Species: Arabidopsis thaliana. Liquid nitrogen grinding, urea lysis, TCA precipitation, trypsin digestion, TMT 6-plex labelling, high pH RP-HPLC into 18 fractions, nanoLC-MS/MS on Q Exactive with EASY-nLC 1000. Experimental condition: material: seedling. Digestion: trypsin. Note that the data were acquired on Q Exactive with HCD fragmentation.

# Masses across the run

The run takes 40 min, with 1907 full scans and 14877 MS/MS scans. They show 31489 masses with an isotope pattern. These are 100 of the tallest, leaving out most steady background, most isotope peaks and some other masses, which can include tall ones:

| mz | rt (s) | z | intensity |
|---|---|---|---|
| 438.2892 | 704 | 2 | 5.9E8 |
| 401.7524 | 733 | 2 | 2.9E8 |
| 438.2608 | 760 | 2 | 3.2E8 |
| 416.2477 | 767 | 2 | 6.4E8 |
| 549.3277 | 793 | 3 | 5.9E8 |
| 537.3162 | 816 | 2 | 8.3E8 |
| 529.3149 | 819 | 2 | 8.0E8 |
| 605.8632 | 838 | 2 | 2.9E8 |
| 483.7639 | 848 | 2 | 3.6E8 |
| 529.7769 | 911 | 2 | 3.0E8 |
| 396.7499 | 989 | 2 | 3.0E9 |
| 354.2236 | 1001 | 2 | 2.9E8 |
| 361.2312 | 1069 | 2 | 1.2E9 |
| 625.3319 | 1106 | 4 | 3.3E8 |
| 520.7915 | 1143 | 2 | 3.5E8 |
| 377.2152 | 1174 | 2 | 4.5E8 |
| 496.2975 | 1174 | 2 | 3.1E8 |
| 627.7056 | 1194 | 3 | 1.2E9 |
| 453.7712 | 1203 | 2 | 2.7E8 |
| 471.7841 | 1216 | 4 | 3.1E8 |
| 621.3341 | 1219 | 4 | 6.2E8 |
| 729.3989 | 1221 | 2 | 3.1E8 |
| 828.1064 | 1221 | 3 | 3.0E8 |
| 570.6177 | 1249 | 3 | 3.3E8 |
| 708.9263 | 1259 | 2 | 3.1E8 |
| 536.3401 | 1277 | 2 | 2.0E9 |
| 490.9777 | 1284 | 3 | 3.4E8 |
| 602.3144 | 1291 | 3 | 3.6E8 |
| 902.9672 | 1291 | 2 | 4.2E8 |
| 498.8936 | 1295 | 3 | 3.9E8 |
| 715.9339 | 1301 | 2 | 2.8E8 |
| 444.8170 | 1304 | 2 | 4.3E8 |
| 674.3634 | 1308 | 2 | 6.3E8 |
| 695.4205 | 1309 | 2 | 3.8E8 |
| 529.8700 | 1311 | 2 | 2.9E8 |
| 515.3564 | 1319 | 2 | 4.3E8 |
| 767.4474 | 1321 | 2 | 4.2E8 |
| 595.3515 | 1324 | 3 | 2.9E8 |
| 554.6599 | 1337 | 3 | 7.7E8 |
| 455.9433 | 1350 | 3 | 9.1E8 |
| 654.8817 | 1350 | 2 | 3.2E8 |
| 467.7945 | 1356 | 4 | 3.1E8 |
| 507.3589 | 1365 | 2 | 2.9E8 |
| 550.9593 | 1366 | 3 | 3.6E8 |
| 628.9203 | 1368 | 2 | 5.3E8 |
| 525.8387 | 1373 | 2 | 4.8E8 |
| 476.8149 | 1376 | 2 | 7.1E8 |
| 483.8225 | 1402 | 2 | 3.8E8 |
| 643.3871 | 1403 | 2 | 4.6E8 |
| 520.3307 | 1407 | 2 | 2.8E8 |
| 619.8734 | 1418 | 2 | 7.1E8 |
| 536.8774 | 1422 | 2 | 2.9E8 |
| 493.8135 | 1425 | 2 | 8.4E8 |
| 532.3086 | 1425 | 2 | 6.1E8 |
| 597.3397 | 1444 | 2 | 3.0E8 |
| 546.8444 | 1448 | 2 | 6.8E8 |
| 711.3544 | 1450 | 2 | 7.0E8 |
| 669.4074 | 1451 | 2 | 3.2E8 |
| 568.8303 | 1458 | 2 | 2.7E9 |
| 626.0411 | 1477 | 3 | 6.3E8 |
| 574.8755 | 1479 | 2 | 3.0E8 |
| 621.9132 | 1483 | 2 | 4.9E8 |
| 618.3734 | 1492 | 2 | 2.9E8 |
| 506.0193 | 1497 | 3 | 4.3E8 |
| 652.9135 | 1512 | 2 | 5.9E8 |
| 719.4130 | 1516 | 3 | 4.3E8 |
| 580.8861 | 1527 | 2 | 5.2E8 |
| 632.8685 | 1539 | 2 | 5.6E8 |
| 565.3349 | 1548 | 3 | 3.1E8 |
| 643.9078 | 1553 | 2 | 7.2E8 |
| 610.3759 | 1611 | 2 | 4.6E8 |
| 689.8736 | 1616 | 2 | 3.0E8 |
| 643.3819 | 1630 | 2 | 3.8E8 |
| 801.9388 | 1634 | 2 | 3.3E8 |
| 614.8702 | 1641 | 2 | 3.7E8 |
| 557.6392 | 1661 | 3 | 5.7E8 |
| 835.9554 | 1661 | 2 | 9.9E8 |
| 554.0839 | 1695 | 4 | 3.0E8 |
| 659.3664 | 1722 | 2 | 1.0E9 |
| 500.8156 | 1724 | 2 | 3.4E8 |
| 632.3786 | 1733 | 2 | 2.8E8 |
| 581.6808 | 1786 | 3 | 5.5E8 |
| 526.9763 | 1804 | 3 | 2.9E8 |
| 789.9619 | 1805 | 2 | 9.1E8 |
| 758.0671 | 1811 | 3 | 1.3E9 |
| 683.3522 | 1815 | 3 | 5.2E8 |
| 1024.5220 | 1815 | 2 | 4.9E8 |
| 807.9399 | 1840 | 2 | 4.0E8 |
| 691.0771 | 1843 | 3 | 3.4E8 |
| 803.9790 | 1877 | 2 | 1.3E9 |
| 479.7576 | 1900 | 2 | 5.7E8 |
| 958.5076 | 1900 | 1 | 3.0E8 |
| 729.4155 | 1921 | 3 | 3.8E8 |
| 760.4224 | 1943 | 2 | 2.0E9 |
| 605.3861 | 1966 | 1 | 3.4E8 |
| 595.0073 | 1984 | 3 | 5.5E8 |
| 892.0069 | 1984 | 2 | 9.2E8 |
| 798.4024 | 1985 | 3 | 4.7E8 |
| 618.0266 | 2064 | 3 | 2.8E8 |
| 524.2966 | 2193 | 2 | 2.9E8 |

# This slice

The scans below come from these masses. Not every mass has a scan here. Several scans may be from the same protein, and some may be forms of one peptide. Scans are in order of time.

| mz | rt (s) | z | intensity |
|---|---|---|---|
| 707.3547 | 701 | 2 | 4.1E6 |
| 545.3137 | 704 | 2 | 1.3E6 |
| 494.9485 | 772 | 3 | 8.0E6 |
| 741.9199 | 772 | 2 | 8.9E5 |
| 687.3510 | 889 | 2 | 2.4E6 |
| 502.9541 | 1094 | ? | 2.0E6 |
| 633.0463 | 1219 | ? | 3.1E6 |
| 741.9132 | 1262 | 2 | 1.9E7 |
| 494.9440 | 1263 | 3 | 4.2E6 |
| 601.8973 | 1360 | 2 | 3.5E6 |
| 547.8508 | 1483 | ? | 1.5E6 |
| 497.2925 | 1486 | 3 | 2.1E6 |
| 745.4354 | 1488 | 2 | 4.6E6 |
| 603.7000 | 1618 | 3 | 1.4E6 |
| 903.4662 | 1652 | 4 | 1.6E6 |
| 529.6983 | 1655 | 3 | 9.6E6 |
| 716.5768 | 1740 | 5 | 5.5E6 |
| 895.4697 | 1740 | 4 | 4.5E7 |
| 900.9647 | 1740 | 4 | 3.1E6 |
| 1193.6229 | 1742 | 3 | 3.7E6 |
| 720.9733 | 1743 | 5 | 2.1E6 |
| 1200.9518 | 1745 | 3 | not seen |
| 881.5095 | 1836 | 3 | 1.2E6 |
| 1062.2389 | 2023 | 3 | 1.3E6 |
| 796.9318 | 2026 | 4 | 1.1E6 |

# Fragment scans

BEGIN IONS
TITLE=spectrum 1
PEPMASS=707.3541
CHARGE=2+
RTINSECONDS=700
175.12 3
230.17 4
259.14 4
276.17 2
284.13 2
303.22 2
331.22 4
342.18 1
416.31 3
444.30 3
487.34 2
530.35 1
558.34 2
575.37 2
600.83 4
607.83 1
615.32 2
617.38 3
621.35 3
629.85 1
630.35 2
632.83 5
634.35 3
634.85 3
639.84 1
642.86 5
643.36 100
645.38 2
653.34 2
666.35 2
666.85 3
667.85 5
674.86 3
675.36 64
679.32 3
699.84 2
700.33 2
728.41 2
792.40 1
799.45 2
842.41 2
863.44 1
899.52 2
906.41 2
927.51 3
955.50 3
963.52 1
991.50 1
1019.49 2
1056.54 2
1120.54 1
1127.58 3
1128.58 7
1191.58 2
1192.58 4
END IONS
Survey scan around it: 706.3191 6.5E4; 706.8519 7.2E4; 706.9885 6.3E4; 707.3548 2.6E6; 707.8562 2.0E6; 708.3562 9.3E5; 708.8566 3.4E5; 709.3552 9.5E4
Fragment assignments: 175.12 -> y1; 276.17 -> y2; 331.22 -> b1; 444.30 -> b2; 558.34 -> b3; 645.38 -> b4; 863.44 -> b6; 991.50 -> b7; 259.14 -> y2-NH3; 906.41 -> y8-CH4SO; 1019.49 -> y9-CH4SO; 728.41 -> b5-CH4SO; 799.45 -> b6-CH4SO; 927.51 -> b7-CH4SO; 1120.54 -> b8-H2O; 303.22 -> a1; 416.31 -> a2; 530.35 -> a3; 617.38 -> a4; 963.52 -> a7; 675.36 -> precursor-CH4SO^2+; 230.17 -> tag ion
ID: [+229.1629]-TINSM[+15.9949]AQM[+15.9949]TR (90%)
Protein: CobW C-terminal domain-containing protein (At1g80480, A0A654ESB2)

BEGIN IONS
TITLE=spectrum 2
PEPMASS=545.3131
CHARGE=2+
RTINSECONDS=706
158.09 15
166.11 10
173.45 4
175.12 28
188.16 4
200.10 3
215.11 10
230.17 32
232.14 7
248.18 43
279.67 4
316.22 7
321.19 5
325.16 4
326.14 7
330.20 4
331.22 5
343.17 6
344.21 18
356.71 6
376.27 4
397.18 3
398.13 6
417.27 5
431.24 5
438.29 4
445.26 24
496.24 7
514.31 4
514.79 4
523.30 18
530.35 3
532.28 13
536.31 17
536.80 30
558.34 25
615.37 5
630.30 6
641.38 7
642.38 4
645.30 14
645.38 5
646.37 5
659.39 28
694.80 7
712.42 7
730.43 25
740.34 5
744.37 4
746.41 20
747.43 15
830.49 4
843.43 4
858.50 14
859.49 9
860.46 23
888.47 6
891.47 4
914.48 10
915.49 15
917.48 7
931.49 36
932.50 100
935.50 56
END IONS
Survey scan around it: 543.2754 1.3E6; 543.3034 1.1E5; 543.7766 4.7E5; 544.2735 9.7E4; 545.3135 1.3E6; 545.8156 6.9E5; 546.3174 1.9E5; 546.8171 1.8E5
Fragment assignments: 175.12 -> y1; 232.14 -> y2; 431.24 -> y4; 532.28 -> y5; 746.41 -> y7; 344.21 -> b1; 445.26 -> b2; 558.34 -> b3; 659.39 -> b4; 730.43 -> b5; 158.09 -> y1-NH3; 215.11 -> y2-NH3; 343.17 -> y3-NH3; 641.38 -> b4-H2O; 712.42 -> b5-H2O; 316.22 -> a1; 417.27 -> a2; 530.35 -> a3; 536.31 -> precursor-H2O^2+; 536.80 -> precursor-NH3^2+; 200.10 -> internal AQ; 230.17 -> tag ion
ID: [+229.1629]-NTITAQGR (99%)
Protein: Probable pectinesterase/pectinesterase inhibitor 44 (PME44, Q9SMY7) (or a close relative)

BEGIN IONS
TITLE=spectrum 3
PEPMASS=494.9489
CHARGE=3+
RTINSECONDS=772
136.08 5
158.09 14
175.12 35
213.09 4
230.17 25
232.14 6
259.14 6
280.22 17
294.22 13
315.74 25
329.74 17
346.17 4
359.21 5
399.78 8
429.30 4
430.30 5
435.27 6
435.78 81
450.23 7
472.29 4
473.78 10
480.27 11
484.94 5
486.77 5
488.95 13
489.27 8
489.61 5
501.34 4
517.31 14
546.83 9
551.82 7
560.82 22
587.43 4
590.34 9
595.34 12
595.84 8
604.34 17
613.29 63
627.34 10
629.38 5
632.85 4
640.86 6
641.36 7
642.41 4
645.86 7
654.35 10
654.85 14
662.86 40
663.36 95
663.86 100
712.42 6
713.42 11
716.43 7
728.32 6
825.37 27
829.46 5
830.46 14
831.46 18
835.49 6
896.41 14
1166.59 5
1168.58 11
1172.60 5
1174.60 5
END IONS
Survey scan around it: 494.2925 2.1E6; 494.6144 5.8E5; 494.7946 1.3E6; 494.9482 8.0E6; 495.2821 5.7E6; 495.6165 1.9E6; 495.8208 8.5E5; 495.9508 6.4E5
Fragment assignments: 175.12 -> y1; 450.23 -> y4; 613.29 -> y5; 728.32 -> y6; 825.37 -> y7; 896.41 -> y8; 587.43 -> b1; 294.22 -> b1^2+; 329.74 -> b2^2+; 435.78 -> b4^2+; 517.31 -> b5^2+; 560.82 -> b6^2+; 604.34 -> b7^2+; 158.09 -> y1-NH3; 259.14 -> y2-NH3; 346.17 -> y3-NH3; 551.82 -> b6-H2O^2+; 645.86 -> b8-H2O^2+; 488.95 -> precursor-H2O^3+; 489.27 -> precursor-NH3^3+; 213.09 -> internal PD; 136.08 -> imm(Y); 230.17 -> tag ion
ID: [+229.1629]-K[+229.1629]APDYSSTR (99%)
Protein: Probable pectinesterase/pectinesterase inhibitor 44 (PME44, Q9SMY7)

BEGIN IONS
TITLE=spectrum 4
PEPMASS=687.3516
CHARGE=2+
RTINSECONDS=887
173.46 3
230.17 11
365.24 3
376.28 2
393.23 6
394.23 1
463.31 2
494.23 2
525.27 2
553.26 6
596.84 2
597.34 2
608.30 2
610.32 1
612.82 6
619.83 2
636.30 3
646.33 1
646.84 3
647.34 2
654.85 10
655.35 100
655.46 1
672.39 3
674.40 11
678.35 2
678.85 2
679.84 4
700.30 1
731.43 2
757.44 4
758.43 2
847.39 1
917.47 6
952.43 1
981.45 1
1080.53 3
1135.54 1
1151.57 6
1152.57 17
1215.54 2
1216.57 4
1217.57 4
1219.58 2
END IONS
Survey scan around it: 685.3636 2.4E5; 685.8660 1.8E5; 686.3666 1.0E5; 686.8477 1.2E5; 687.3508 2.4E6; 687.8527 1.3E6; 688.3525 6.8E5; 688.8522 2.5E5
Fragment assignments: 376.28 -> y1; 463.31 -> y2; 674.40 -> y4; 393.23 -> b1; 553.26 -> b2; 700.30 -> b3; 757.44 -> y5-CH4SO; 917.47 -> y6-CH4SO; 636.30 -> b3-CH4SO; 847.39 -> b5-CH4SO; 365.24 -> a1; 525.27 -> a2; 655.35 -> precursor-CH4SO^2+; 678.35 -> precursor-H2O^2+; 678.85 -> precursor-NH3^2+; 230.17 -> tag ion
ID: [+229.1629]-YC[+57.0215]M[+15.9949]PNSK[+229.1629] (99%)
Protein: ATP-dependent Clp protease proteolytic subunit 3, chloroplastic (CLPP3, Q9SXJ6)

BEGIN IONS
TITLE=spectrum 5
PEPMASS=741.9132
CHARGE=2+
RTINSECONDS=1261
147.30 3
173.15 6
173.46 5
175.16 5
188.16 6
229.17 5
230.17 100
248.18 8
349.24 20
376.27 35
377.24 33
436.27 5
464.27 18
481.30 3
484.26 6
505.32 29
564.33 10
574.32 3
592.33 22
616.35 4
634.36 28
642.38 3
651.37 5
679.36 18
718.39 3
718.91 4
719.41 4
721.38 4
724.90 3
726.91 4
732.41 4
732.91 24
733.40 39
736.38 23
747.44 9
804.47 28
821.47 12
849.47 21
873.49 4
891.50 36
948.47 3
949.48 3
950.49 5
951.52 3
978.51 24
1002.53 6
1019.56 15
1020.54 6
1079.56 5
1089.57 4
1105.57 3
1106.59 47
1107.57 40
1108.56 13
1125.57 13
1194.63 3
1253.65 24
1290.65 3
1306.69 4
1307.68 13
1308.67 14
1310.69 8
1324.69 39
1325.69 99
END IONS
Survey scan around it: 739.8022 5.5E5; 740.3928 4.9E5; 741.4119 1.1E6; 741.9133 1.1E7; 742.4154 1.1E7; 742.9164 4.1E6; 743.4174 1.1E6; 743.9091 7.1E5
Fragment assignments: 376.27 -> y1; 505.32 -> y2; 634.36 -> y3; 747.44 -> y4; 804.47 -> y5; 891.50 -> y6; 1019.56 -> y7; 1106.59 -> y8; 377.24 -> b1; 464.27 -> b2; 592.33 -> b3; 679.36 -> b4; 736.38 -> b5; 849.47 -> b6; 978.51 -> b7; 616.35 -> y3-H2O; 873.49 -> y6-H2O; 1002.53 -> y7-NH3; 574.32 -> b3-H2O; 349.24 -> a1; 436.27 -> a2; 564.33 -> a3; 651.37 -> a4; 821.47 -> a6; 732.91 -> precursor-H2O^2+; 733.40 -> precursor-NH3^2+; 230.17 -> tag ion
ID: [+229.1629]-FSQSGIEEK[+229.1629] (99%)
Protein: Histidine biosynthesis bifunctional protein hisIE, chloroplastic (HISN2, O82768)

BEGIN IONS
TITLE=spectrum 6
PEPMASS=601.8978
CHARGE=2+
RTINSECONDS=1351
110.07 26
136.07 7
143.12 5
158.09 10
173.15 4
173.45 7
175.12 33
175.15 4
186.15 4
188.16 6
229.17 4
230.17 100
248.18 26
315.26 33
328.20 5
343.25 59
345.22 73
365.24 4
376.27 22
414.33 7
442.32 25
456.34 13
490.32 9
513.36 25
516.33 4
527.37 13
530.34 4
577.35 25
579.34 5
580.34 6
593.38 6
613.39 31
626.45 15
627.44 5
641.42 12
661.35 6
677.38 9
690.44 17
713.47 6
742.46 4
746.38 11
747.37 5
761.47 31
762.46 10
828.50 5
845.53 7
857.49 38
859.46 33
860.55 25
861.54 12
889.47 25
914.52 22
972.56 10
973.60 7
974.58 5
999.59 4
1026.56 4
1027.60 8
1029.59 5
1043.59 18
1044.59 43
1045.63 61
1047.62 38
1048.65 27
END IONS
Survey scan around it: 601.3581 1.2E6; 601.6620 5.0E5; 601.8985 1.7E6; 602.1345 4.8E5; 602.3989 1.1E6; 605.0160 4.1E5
Fragment assignments: 376.27 -> y1; 577.35 -> y3; 690.44 -> y4; 761.47 -> y5; 343.25 -> b1; 442.32 -> b2; 513.36 -> b3; 626.45 -> b4; 713.47 -> b5; 315.26 -> a1; 414.33 -> a2; 230.17 -> tag ion
ID: [+229.1629]-LVAISNK[+229.1629] (99%)
Protein: Probable inactive purple acid phosphatase 1 (PAP1, Q9LMX4)
Apparently also in the isolation window: [+229.1629]-ILANTDGLR (2+), giving 175.12 -> y1; 345.22 -> y3; 456.34 -> b2; 527.37 -> b3; 641.42 -> b4; 746.38 -> y7; 857.49 -> b6; 859.46 -> y8; 914.52 -> b7; 1027.60 -> b8

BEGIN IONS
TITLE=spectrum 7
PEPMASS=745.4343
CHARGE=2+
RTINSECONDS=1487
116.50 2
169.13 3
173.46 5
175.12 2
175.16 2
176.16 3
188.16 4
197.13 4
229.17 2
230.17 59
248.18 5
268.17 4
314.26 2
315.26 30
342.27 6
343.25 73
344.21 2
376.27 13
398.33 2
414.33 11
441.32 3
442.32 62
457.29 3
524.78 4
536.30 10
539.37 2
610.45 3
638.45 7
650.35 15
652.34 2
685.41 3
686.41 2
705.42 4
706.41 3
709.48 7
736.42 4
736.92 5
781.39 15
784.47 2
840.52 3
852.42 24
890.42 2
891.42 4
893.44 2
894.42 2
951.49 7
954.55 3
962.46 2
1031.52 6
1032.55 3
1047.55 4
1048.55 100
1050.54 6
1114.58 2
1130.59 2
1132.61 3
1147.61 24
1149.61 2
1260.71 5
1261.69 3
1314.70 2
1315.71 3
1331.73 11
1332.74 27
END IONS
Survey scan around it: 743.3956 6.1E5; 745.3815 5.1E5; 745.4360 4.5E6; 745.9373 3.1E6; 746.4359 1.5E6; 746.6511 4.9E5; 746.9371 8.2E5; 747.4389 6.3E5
Fragment assignments: 376.27 -> y1; 536.30 -> y2; 650.35 -> y3; 781.39 -> y4; 852.42 -> y5; 951.49 -> y6; 1048.55 -> y7; 524.78 -> y7^2+; 1147.61 -> y8; 343.25 -> b1; 442.32 -> b2; 539.37 -> b3; 638.45 -> b4; 709.48 -> b5; 840.52 -> b6; 1031.52 -> y7-NH3; 1130.59 -> y8-NH3; 315.26 -> a1; 414.33 -> a2; 610.45 -> a4; 736.42 -> precursor-H2O^2+; 736.92 -> precursor-NH3^2+; 169.13 -> internal VP-CO; 197.13 -> internal VP; 268.17 -> internal PVA; 230.17 -> tag ion
ID: [+229.1629]-IVPVAMNC[+57.0215]K[+229.1629] (99%)
Protein: Glycerol-3-phosphate 2-O-acyltransferase 4 (GPAT4, Q9LMM0) (or a close relative)

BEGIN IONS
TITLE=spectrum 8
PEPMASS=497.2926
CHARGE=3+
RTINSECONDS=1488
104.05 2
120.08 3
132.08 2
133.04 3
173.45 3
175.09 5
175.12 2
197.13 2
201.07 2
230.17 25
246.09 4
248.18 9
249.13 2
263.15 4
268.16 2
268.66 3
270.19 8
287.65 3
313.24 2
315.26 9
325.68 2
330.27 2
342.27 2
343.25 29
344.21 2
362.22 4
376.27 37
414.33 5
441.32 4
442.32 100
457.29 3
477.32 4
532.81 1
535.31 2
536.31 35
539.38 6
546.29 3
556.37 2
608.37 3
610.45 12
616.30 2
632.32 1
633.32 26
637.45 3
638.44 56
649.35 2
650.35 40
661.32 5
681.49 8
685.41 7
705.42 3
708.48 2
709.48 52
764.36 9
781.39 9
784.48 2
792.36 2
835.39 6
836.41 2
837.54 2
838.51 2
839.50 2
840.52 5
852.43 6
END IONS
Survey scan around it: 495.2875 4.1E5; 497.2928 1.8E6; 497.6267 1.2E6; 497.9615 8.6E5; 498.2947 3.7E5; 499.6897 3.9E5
Same neutral mass as scan 7, at another charge and at about the same time. Recurring here: scan 7's b4, b5, b6, y1, y2, y3, y4 and y5.
Fragment assignments: 376.27 -> y1; 536.31 -> y2; 268.66 -> y2^2+; 650.35 -> y3; 325.68 -> y3^2+; 781.39 -> y4; 852.43 -> y5; 343.25 -> b1; 442.32 -> b2; 539.38 -> b3; 638.44 -> b4; 709.48 -> b5; 840.52 -> b6; 633.32 -> y3-NH3; 764.36 -> y4-NH3; 315.26 -> a1; 414.33 -> a2; 610.45 -> a4; 681.49 -> a5; 197.13 -> internal VP; 246.09 -> internal MN; 268.16 -> internal PVA; 104.05 -> imm(M); 133.04 -> imm(C(cam)); 230.17 -> tag ion
ID: [+229.1629]-IVPVAMNC[+57.0215]K[+229.1629] (99%)
Protein: Glycerol-3-phosphate 2-O-acyltransferase 4 (GPAT4, Q9LMM0) (or a close relative)

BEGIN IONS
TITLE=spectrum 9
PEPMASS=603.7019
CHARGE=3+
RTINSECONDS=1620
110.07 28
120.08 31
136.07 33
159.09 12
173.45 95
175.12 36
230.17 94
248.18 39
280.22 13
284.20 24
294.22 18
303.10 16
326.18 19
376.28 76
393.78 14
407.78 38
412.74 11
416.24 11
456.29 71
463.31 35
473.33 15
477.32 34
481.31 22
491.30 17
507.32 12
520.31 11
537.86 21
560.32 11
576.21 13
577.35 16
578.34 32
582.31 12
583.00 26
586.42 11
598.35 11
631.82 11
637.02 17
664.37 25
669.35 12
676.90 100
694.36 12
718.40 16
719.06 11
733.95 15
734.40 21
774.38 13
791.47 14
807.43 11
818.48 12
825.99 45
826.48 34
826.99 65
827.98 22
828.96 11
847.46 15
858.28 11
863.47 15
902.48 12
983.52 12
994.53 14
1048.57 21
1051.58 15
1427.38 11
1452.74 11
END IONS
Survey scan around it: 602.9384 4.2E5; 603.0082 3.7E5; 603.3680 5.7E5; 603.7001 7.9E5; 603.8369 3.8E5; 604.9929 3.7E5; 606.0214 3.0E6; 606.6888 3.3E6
Fragment assignments: 175.12 -> y1; 456.29 -> y4; 847.46 -> y7; 994.53 -> y8; 294.22 -> b1^2+; 407.78 -> b3^2+; 481.31 -> b4^2+; 537.86 -> b5^2+; 676.90 -> b7^2+; 326.18 -> y3-NH3; 120.08 -> imm(F); 136.07 -> imm(Y); 230.17 -> tag ion
ID: [+229.1629]-K[+229.1629]VQFIYDLPAR selected as M+1 (98%)
Protein: Vacuolar protein sorting-associated protein 51 homolog (VPS51, Q0WQ75)

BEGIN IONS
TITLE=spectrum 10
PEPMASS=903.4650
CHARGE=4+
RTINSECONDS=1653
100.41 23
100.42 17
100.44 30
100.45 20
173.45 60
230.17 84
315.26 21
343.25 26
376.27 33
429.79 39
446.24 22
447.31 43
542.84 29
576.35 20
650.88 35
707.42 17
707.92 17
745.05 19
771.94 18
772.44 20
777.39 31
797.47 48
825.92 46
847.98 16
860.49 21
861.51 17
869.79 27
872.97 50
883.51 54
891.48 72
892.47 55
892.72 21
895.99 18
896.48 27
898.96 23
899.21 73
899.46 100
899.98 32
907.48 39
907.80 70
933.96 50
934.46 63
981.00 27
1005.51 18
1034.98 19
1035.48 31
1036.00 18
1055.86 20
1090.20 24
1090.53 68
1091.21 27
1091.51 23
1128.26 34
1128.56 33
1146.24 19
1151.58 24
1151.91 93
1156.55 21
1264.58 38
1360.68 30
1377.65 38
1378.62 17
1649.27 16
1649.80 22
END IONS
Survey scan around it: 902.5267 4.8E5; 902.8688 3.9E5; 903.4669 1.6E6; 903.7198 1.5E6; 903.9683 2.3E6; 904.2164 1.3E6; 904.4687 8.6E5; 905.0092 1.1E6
Fragment assignments: 376.27 -> y1; 447.31 -> y2; 576.35 -> y3; 891.48 -> y5; 446.24 -> y5^2+; 1005.51 -> y6; 825.92 -> y11^2+; 933.96 -> y13^2+; 1034.98 -> y15^2+; 1090.20 -> y24^3+; 343.25 -> b1; 429.79 -> b4^2+; 542.84 -> b6^2+; 650.88 -> b8^2+; 707.42 -> b9^2+; 771.94 -> b10^2+; 872.97 -> b12^2+; 981.00 -> b14^2+; 1360.68 -> b20^2+; 907.48 -> b20^3+; 777.39 -> y4-NH3; 315.26 -> a1; 898.96 -> precursor-H2O^4+; 899.21 -> precursor-NH3^4+; 230.17 -> tag ion; 707.92 -> b9^2+ M+1; 772.44 -> b10^2+ M+1; 899.46 -> precursor-NH3^4+ M+1; 934.46 -> y13^2+ M+1; 1035.48 -> y15^2+ M+1; 1090.53 -> y24^3+ M+1
ID: [+229.1629]-ITGK[+229.1629]PESEIESDTDRDNFLNPW[+31.9898]EAK[+229.1629] (90%)
Protein: ATP-dependent Clp protease proteolytic subunit 3, chloroplastic (CLPP3, Q9SXJ6)

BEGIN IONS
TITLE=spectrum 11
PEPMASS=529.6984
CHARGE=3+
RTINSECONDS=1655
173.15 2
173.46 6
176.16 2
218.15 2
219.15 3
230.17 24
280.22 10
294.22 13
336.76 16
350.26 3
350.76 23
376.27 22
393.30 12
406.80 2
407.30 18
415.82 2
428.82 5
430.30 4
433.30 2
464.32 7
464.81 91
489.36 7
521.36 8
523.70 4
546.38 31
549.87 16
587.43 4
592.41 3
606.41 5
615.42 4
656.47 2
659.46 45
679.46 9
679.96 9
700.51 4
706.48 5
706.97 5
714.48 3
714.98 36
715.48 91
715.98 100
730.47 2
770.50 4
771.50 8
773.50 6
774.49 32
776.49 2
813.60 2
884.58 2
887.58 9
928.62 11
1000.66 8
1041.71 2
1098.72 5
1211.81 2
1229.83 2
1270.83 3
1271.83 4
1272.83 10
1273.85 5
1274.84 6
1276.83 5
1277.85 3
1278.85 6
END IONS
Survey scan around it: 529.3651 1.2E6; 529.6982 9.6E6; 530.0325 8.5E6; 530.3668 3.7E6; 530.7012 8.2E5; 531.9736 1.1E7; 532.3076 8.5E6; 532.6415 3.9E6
Fragment assignments: 376.27 -> y1; 489.36 -> y2; 546.38 -> y3; 659.46 -> y4; 774.49 -> y5; 887.58 -> y6; 1000.66 -> y7; 587.43 -> b1; 294.22 -> b1^2+; 700.51 -> b2; 350.76 -> b2^2+; 813.60 -> b3; 407.30 -> b3^2+; 928.62 -> b4; 464.81 -> b4^2+; 1041.71 -> b5; 521.36 -> b5^2+; 1098.72 -> b6; 549.87 -> b6^2+; 1211.81 -> b7; 606.41 -> b7^2+; 523.70 -> precursor-H2O^3+; 230.17 -> tag ion
ID: [+229.1629]-K[+229.1629]LIDLGLK[+229.1629] (99%)
Protein: NAD-dependent epimerase/dehydratase domain-containing protein (At5g58490, A0A178UP34)

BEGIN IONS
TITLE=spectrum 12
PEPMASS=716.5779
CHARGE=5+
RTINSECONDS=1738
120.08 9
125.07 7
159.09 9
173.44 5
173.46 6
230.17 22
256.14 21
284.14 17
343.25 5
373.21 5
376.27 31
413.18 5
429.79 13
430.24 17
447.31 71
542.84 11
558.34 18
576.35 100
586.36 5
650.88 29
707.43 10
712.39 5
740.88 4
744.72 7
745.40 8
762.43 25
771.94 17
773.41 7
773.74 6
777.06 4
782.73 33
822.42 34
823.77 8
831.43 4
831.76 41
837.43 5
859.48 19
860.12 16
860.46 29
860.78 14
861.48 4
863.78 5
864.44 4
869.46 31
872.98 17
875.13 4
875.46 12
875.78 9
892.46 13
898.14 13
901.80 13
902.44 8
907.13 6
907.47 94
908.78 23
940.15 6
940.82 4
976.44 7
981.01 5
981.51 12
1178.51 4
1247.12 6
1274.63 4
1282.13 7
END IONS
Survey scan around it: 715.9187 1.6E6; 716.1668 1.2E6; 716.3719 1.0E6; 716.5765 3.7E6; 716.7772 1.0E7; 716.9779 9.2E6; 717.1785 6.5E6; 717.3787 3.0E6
Against scan 10, this peptide measures about 31.98 Da lighter. The peaks in common include scan 10's b9^2+, b10^2+, b12^2+, b14^2+, b20^3+, y1, y2 and y3. Shifted by that mass, divided by the ion's charge: scan 10's y5^2+ to 430.24.
Fragment assignments: 376.27 -> y1; 447.31 -> y2; 576.35 -> y3; 762.43 -> y4; 859.48 -> y5; 430.24 -> y5^2+; 343.25 -> b1; 429.79 -> b4^2+; 542.84 -> b6^2+; 586.36 -> b7^2+; 650.88 -> b8^2+; 707.43 -> b9^2+; 771.94 -> b10^2+; 872.98 -> b12^2+; 981.01 -> b14^2+; 744.72 -> b16^3+; 782.73 -> b17^3+; 1247.12 -> b18^2+; 831.76 -> b18^3+; 869.46 -> b19^3+; 907.47 -> b20^3+; 558.34 -> y3-H2O; 745.40 -> y4-NH3; 373.21 -> y4-NH3^2+; 256.14 -> internal PW-CO; 284.14 -> internal PW; 413.18 -> internal PWE; 120.08 -> imm(F); 159.09 -> imm(W); 230.17 -> tag ion
ID: [+229.1629]-ITGK[+229.1629]PESEIESDTDRDNFLNPWEAK[+229.1629] (99%)
Protein: ATP-dependent Clp protease proteolytic subunit 3, chloroplastic (CLPP3, Q9SXJ6)

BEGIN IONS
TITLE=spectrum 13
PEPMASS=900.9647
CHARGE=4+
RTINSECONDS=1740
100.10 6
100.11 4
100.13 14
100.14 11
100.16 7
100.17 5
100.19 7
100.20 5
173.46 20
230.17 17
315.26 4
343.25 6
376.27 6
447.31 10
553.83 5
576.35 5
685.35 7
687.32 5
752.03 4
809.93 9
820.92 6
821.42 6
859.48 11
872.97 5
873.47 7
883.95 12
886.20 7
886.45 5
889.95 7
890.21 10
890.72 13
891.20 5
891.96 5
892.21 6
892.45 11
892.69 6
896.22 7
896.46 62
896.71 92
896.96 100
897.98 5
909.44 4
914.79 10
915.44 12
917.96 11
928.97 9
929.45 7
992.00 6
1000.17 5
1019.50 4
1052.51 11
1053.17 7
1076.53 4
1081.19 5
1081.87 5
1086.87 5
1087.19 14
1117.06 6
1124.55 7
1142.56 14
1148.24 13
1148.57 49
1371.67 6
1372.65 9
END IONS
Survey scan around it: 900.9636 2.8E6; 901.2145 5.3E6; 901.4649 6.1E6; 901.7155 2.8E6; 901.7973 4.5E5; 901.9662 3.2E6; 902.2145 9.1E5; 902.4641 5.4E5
Fragment assignments: 376.27 -> y1; 447.31 -> y2; 576.35 -> y3; 859.48 -> y5; 809.93 -> y11^2+; 917.96 -> y13^2+; 1053.17 -> y23^3+; 1086.87 -> y24^3+; 343.25 -> b1; 553.83 -> b6^2+; 883.95 -> b12^2+; 992.00 -> b14^2+; 752.03 -> b16^3+; 1371.67 -> b20^2+; 914.79 -> b20^3+; 909.44 -> y13-NH3^2+; 315.26 -> a1; 896.46 -> precursor-H2O^4+; 896.71 -> precursor-NH3^4+; 230.17 -> tag ion; 896.96 -> precursor-NH3^4+ M+1
ID: [+229.1629]-ITGK[+229.1629]PESEIESDTDRDNFLNPWEAK[+229.1629] + a sodium ion in place of a proton (+21.982 Da) (site open) (40%)
Protein: ATP-dependent Clp protease proteolytic subunit 3, chloroplastic (CLPP3, Q9SXJ6), if the peptide is right

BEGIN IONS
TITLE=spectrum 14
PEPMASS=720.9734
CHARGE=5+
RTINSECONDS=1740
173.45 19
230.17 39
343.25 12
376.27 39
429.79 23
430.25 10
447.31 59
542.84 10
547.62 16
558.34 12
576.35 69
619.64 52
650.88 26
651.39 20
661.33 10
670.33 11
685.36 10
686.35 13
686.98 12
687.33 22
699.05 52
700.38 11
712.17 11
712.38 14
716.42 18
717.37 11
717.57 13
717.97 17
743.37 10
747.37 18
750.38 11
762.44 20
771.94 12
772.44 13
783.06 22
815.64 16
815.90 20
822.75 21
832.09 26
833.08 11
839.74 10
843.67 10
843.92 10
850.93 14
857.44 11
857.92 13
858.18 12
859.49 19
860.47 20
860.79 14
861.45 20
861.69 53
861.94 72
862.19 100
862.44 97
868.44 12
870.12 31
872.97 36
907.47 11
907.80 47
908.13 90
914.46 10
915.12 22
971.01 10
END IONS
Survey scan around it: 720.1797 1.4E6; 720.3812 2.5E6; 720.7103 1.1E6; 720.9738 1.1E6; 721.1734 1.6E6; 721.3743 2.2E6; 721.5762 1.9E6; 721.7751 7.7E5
Compared with scan 12, this peptide measures about 21.98 Da heavier. Shared peaks include scan 12's b10^2+, b12^2+, y1, y2, y3, y4, y5 and y5^2+.
Fragment assignments: 376.27 -> y1; 447.31 -> y2; 576.35 -> y3; 762.44 -> y4; 859.49 -> y5; 430.25 -> y5^2+; 547.62 -> y11^3+; 619.64 -> y13^3+; 839.74 -> y19^3+; 343.25 -> b1; 429.79 -> b4^2+; 542.84 -> b6^2+; 650.88 -> b8^2+; 771.94 -> b10^2+; 872.97 -> b12^2+; 558.34 -> y3-H2O; 717.37 -> precursor-H2O^5+; 717.57 -> precursor-NH3^5+; 230.17 -> tag ion; 772.44 -> b10^2+ M+1
ID: [+229.1629]-ITGK[+229.1629]PESEIESDTDRDNFLNPWEAK[+229.1629], carrying a sodium ion in place of a proton (+21.982 Da) at an undetermined site (90%)
Protein: ATP-dependent Clp protease proteolytic subunit 3, chloroplastic (CLPP3, Q9SXJ6)

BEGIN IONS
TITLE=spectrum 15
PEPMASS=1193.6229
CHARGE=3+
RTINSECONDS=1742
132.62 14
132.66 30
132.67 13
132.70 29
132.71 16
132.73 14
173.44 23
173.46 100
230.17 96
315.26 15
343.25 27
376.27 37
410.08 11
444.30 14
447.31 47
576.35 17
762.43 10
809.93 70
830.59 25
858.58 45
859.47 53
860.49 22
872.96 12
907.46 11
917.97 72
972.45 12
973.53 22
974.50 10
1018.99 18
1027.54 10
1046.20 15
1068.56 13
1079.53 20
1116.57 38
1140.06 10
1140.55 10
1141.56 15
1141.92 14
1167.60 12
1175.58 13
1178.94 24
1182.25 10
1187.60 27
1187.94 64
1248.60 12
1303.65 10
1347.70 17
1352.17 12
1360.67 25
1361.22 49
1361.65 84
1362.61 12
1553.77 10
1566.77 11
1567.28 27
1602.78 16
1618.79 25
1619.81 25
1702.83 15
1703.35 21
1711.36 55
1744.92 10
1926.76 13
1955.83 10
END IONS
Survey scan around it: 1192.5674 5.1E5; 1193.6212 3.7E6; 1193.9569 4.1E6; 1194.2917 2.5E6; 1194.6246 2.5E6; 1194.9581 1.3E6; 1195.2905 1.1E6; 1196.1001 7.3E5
The same neutral mass as scan 12, in a different charge state and at about the same time. The peaks in common include scan 12's b1, b12^2+, y1, y2, y3, y4 and y5.
Fragment assignments: 376.27 -> y1; 447.31 -> y2; 576.35 -> y3; 762.43 -> y4; 859.47 -> y5; 973.53 -> y6; 1347.70 -> y9; 809.93 -> y11^2+; 917.97 -> y13^2+; 1018.99 -> y15^2+; 1140.06 -> y17^2+; 1618.79 -> y24^2+; 1079.53 -> y24^3+; 343.25 -> b1; 444.30 -> b2; 858.58 -> b4; 1744.92 -> b12; 872.96 -> b12^2+; 1116.57 -> b16^2+; 1303.65 -> b19^2+; 1360.67 -> b20^2+; 1566.77 -> b23^2+; 1352.17 -> b20-NH3^2+; 315.26 -> a1; 830.59 -> a4; 1187.60 -> precursor-H2O^3+; 1187.94 -> precursor-NH3^3+; 230.17 -> tag ion; 1567.28 -> b23^2+ M+1
ID: [+229.1629]-ITGK[+229.1629]PESEIESDTDRDNFLNPWEAK[+229.1629] (99%)
Protein: ATP-dependent Clp protease proteolytic subunit 3, chloroplastic (CLPP3, Q9SXJ6)

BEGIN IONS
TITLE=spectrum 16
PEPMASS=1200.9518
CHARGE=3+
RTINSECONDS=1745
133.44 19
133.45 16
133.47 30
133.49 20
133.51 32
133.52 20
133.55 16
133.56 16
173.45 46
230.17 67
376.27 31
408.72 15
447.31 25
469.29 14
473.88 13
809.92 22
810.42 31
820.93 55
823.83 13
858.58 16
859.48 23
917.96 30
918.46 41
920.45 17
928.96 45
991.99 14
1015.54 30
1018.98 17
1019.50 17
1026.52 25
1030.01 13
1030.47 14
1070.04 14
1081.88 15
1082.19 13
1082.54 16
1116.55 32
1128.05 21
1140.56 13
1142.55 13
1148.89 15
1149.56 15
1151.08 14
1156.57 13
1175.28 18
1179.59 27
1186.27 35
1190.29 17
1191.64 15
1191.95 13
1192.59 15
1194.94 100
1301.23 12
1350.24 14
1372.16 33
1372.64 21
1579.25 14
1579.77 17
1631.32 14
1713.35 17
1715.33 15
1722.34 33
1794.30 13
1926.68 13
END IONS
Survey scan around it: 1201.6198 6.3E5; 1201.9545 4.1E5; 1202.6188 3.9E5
Fragment assignments: 376.27 -> y1; 447.31 -> y2; 859.48 -> y5; 809.92 -> y11^2+; 928.96 -> y13^2+; 1030.01 -> y15^2+; 1372.16 -> y21^2+; 1579.25 -> y23^2+; 858.58 -> b4; 991.99 -> b14^2+; 1070.04 -> b15^2+; 920.45 -> y13-NH3^2+; 1142.55 -> y17-NH3^2+; 1194.94 -> precursor-H2O^3+; 230.17 -> tag ion; 810.42 -> y11^2+ M+1
ID: [+229.1629]-ITGK[+229.1629]PESEIESDTDRDNFLNPWEAK[+229.1629] and a sodium ion in place of a proton (+21.982 Da), position not fixed by the fragments (40%)
Protein: ATP-dependent Clp protease proteolytic subunit 3, chloroplastic (CLPP3, Q9SXJ6), if the peptide is right

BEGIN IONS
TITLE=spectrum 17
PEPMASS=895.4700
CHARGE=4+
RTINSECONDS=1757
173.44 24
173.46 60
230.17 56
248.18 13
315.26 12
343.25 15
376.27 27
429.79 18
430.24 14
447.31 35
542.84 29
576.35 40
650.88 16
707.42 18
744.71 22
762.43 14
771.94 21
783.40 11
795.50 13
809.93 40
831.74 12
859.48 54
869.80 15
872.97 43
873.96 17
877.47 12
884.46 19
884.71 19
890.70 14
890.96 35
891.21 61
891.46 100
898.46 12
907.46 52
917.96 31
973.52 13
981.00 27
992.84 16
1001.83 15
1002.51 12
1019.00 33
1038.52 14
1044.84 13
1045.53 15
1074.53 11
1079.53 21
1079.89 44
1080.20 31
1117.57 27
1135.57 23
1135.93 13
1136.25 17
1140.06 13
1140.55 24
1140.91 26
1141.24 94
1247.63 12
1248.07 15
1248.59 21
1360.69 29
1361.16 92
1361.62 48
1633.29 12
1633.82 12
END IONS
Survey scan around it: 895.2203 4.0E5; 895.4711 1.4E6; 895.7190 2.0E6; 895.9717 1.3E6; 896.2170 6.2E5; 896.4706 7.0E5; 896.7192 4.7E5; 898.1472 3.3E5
Same neutral mass as scan 12, in a different charge state and at about the same time. Recurring here: that scan's b18^3+, b20^3+, y1, y2, y3, y4, y5 and y5^2+.
Fragment assignments: 376.27 -> y1; 447.31 -> y2; 576.35 -> y3; 762.43 -> y4; 859.48 -> y5; 430.24 -> y5^2+; 973.52 -> y6; 809.93 -> y11^2+; 917.96 -> y13^2+; 1019.00 -> y15^2+; 1140.06 -> y17^2+; 1248.07 -> y19^2+; 1361.16 -> y21^2+; 1079.53 -> y24^3+; 343.25 -> b1; 429.79 -> b4^2+; 542.84 -> b6^2+; 650.88 -> b8^2+; 707.42 -> b9^2+; 771.94 -> b10^2+; 872.97 -> b12^2+; 981.00 -> b14^2+; 744.71 -> b16^3+; 831.74 -> b18^3+; 1360.69 -> b20^2+; 907.46 -> b20^3+; 1001.83 -> b22^3+; 1044.84 -> b23^3+; 315.26 -> a1; 890.96 -> precursor-H2O^4+; 891.21 -> precursor-NH3^4+; 230.17 -> tag ion; 891.46 -> precursor-NH3^4+ M+1; 1140.55 -> y17^2+ M+1
ID: [+229.1629]-ITGK[+229.1629]PESEIESDTDRDNFLNPWEAK[+229.1629] (99%)
Protein: ATP-dependent Clp protease proteolytic subunit 3, chloroplastic (CLPP3, Q9SXJ6)

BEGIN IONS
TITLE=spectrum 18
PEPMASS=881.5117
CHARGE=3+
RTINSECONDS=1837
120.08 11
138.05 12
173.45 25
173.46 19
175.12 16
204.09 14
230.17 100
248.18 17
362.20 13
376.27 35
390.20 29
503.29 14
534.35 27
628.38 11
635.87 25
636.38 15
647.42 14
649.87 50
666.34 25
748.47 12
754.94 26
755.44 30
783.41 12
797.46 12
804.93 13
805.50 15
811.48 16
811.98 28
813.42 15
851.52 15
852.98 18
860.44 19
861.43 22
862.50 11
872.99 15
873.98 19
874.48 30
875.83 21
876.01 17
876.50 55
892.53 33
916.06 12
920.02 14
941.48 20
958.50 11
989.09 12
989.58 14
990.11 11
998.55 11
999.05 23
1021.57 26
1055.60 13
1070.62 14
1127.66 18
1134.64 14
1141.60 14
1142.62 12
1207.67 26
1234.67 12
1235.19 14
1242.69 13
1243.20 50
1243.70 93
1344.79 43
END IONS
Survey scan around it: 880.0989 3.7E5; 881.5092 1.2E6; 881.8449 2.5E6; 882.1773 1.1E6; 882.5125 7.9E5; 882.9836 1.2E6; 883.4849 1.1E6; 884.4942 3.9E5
Fragment assignments: 376.27 -> y1; 534.35 -> y3; 647.42 -> y4; 748.47 -> y5; 805.50 -> y6; 892.53 -> y7; 1021.57 -> y8; 1134.64 -> y9; 1344.79 -> y11; 851.52 -> y12^2+; 989.09 -> y14^2+; 1070.62 -> y15^2+; 390.20 -> b1; 503.29 -> b2; 666.34 -> b3; 813.42 -> b4; 941.48 -> b5; 649.87 -> b6^2+; 754.94 -> b8^2+; 811.48 -> b9^2+; 876.01 -> b10^2+; 998.55 -> b13^2+; 362.20 -> a1; 875.83 -> precursor-NH3^3+; 120.08 -> imm(F); 230.17 -> tag ion; 755.44 -> b8^2+ M+1; 811.98 -> b9^2+ M+1; 999.05 -> b13^2+ M+1
ID: [+229.1629]-C[+57.0215]LYFQK[+229.1629]PLLESGTLGTK[+229.1629] (99%)
Protein: Ubiquitin-activating enzyme E1 1 (UBA1, P93028)

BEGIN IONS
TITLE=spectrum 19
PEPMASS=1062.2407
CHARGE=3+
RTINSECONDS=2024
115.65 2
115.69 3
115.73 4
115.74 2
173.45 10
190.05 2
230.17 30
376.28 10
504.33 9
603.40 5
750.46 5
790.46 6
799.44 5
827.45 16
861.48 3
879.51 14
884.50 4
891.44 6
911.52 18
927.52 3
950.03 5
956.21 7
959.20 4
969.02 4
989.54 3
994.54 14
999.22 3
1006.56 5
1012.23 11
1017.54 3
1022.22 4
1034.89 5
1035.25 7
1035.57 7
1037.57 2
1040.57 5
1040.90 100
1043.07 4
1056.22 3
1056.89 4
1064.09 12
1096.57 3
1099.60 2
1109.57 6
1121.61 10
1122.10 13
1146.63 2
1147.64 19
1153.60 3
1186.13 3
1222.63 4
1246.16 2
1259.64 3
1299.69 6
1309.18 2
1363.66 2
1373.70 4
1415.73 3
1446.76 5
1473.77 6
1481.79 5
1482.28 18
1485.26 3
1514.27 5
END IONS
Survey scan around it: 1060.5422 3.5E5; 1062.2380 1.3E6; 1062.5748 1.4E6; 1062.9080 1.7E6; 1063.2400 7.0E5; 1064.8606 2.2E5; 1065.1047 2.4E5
Fragment assignments: 376.28 -> y1; 504.33 -> y2; 603.40 -> y3; 750.46 -> y4; 879.51 -> y5; 994.54 -> y6; 1109.57 -> y7; 1222.63 -> y8; 790.46 -> y9^2+; 911.52 -> y11^2+; 969.02 -> y12^2+; 1147.64 -> y15^2+; 956.21 -> y18^3+; 999.22 -> y19^3+; 190.05 -> b1; 891.44 -> b5; 1363.66 -> b9; 1153.60 -> b15^2+; 827.45 -> b5-CH4SO; 1040.90 -> precursor-CH4SO^3+; 1056.22 -> precursor-H2O^3+; 230.17 -> tag ion
ID: [+42.0106]-M[+15.9949]ESQK[+229.1629]PIFDLEK[+229.1629]LDDEFVQK[+229.1629] (99%)
Protein: Glutathione synthetase, chloroplastic (GSH2, P46416)

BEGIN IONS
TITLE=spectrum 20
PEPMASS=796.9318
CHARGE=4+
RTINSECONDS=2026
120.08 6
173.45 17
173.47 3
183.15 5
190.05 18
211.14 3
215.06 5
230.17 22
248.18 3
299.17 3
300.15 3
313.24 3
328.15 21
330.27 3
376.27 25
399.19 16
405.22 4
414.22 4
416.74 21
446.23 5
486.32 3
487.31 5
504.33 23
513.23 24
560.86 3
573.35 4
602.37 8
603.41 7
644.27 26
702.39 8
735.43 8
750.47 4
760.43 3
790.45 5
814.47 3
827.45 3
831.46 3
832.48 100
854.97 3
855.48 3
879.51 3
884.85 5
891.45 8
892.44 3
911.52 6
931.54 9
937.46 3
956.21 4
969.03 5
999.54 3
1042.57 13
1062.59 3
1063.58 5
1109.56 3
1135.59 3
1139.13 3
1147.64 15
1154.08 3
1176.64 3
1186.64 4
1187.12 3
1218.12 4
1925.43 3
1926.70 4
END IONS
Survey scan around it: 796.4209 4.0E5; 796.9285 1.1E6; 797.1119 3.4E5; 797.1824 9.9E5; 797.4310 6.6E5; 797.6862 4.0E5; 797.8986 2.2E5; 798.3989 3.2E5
Same neutral mass as scan 19, at another charge and at about the same time. The peaks in common include scan 19's y4, y5, y7, y9^2+, y11^2+, y12^2+, y15^2+ and y18^3+.
Fragment assignments: 376.27 -> y1; 504.33 -> y2; 603.41 -> y3; 750.47 -> y4; 879.51 -> y5; 1109.56 -> y7; 790.45 -> y9^2+; 854.97 -> y10^2+; 911.52 -> y11^2+; 969.03 -> y12^2+; 1042.57 -> y13^2+; 1147.64 -> y15^2+; 956.21 -> y18^3+; 190.05 -> b1; 891.45 -> b5; 446.23 -> b5^2+; 1218.12 -> b16^2+; 486.32 -> y2-H2O; 487.31 -> y2-NH3; 1139.13 -> y15-NH3^2+; 827.45 -> b5-CH4SO; 573.35 -> internal SQK[+229.1629]; 702.39 -> internal ESQK[+229.1629]; 120.08 -> imm(F); 230.17 -> tag ion
ID: [+42.0106]-M[+15.9949]ESQK[+229.1629]PIFDLEK[+229.1629]LDDEFVQK[+229.1629] (99%)
Protein: Glutathione synthetase, chloroplastic (GSH2, P46416)

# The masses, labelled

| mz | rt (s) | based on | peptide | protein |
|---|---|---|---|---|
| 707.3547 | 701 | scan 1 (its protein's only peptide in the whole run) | [+229.1629]-TINSM[+15.9949]AQM[+15.9949]TR | CobW C-terminal domain-containing protein (A0A654ESB2) (rests on one peptide) |
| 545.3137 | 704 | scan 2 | [+229.1629]-NTITAQGR | PME44 (or a close relative) |
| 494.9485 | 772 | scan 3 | [+229.1629]-K[+229.1629]APDYSSTR | PME44 |
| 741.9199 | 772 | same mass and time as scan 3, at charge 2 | [+229.1629]-K[+229.1629]APDYSSTR | PME44 |
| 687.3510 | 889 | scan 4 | [+229.1629]-YC[+57.0215]M[+15.9949]PNSK[+229.1629] | CLPP3 |
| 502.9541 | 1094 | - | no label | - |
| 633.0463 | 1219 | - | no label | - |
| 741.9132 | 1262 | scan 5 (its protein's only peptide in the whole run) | [+229.1629]-FSQSGIEEK[+229.1629] | HISN2 (rests on one peptide) |
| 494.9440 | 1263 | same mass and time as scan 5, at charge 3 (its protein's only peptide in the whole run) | [+229.1629]-FSQSGIEEK[+229.1629] | HISN2 (rests on one peptide) |
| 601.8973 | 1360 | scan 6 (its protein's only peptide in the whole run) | [+229.1629]-LVAISNK[+229.1629] | PAP1 (rests on one peptide) |
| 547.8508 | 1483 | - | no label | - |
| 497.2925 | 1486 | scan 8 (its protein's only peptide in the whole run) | [+229.1629]-IVPVAMNC[+57.0215]K[+229.1629] | GPAT4 (or a close relative) (rests on one peptide) |
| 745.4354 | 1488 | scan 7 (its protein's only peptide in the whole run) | [+229.1629]-IVPVAMNC[+57.0215]K[+229.1629] | GPAT4 (or a close relative) (rests on one peptide) |
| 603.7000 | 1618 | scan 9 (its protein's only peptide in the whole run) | [+229.1629]-K[+229.1629]VQFIYDLPAR selected as M+1 | VPS51 (rests on one peptide) |
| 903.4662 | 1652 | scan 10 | [+229.1629]-ITGK[+229.1629]PESEIESDTDRDNFLNPW[+31.9898]EAK[+229.1629] | CLPP3 |
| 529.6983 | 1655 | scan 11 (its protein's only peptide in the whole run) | [+229.1629]-K[+229.1629]LIDLGLK[+229.1629] | NAD-dependent epimerase/dehydratase domain-containing protein (A0A178UP34) (rests on one peptide) |
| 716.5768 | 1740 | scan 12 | [+229.1629]-ITGK[+229.1629]PESEIESDTDRDNFLNPWEAK[+229.1629] | CLPP3 |
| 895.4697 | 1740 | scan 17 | [+229.1629]-ITGK[+229.1629]PESEIESDTDRDNFLNPWEAK[+229.1629] | CLPP3 |
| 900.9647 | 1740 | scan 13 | [+229.1629]-ITGK[+229.1629]PESEIESDTDRDNFLNPWEAK[+229.1629] + a sodium ion in place of a proton (+21.982 Da) (site open) (only a guess) | CLPP3, if the peptide is right |
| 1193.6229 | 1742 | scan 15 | [+229.1629]-ITGK[+229.1629]PESEIESDTDRDNFLNPWEAK[+229.1629] | CLPP3 |
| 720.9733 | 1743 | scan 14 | [+229.1629]-ITGK[+229.1629]PESEIESDTDRDNFLNPWEAK[+229.1629] with a sodium ion in place of a proton (+21.982 Da) (unlocalised) | CLPP3 |
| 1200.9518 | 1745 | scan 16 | [+229.1629]-ITGK[+229.1629]PESEIESDTDRDNFLNPWEAK[+229.1629], carrying a sodium ion in place of a proton (+21.982 Da) at an undetermined site (only a guess) | CLPP3, if the peptide is right |
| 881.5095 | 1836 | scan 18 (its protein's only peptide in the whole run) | [+229.1629]-C[+57.0215]LYFQK[+229.1629]PLLESGTLGTK[+229.1629] | UBA1 (rests on one peptide) |
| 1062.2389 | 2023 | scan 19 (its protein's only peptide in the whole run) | [+42.0106]-M[+15.9949]ESQK[+229.1629]PIFDLEK[+229.1629]LDDEFVQK[+229.1629] | GSH2 (rests on one peptide) |
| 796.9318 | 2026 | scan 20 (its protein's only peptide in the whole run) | [+42.0106]-M[+15.9949]ESQK[+229.1629]PIFDLEK[+229.1629]LDDEFVQK[+229.1629] | GSH2 (rests on one peptide) |

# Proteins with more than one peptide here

- Scans 2 and 3: 2 peptides of Probable pectinesterase/pectinesterase inhibitor 44 (PME44, Q9SMY7). These scans cover residues 232-240 and 387-394 of its 525 residues. 1 of the peptides could also come from a close relative.
- Scans 4, 10, 12, 14, 15 and 17: 2 peptides of ATP-dependent Clp protease proteolytic subunit 3, chloroplastic (CLPP3, Q9SXJ6). These scans cover residues 179-185 and 223-247 of its 309 residues. Scans 13 and 16 may belong here too.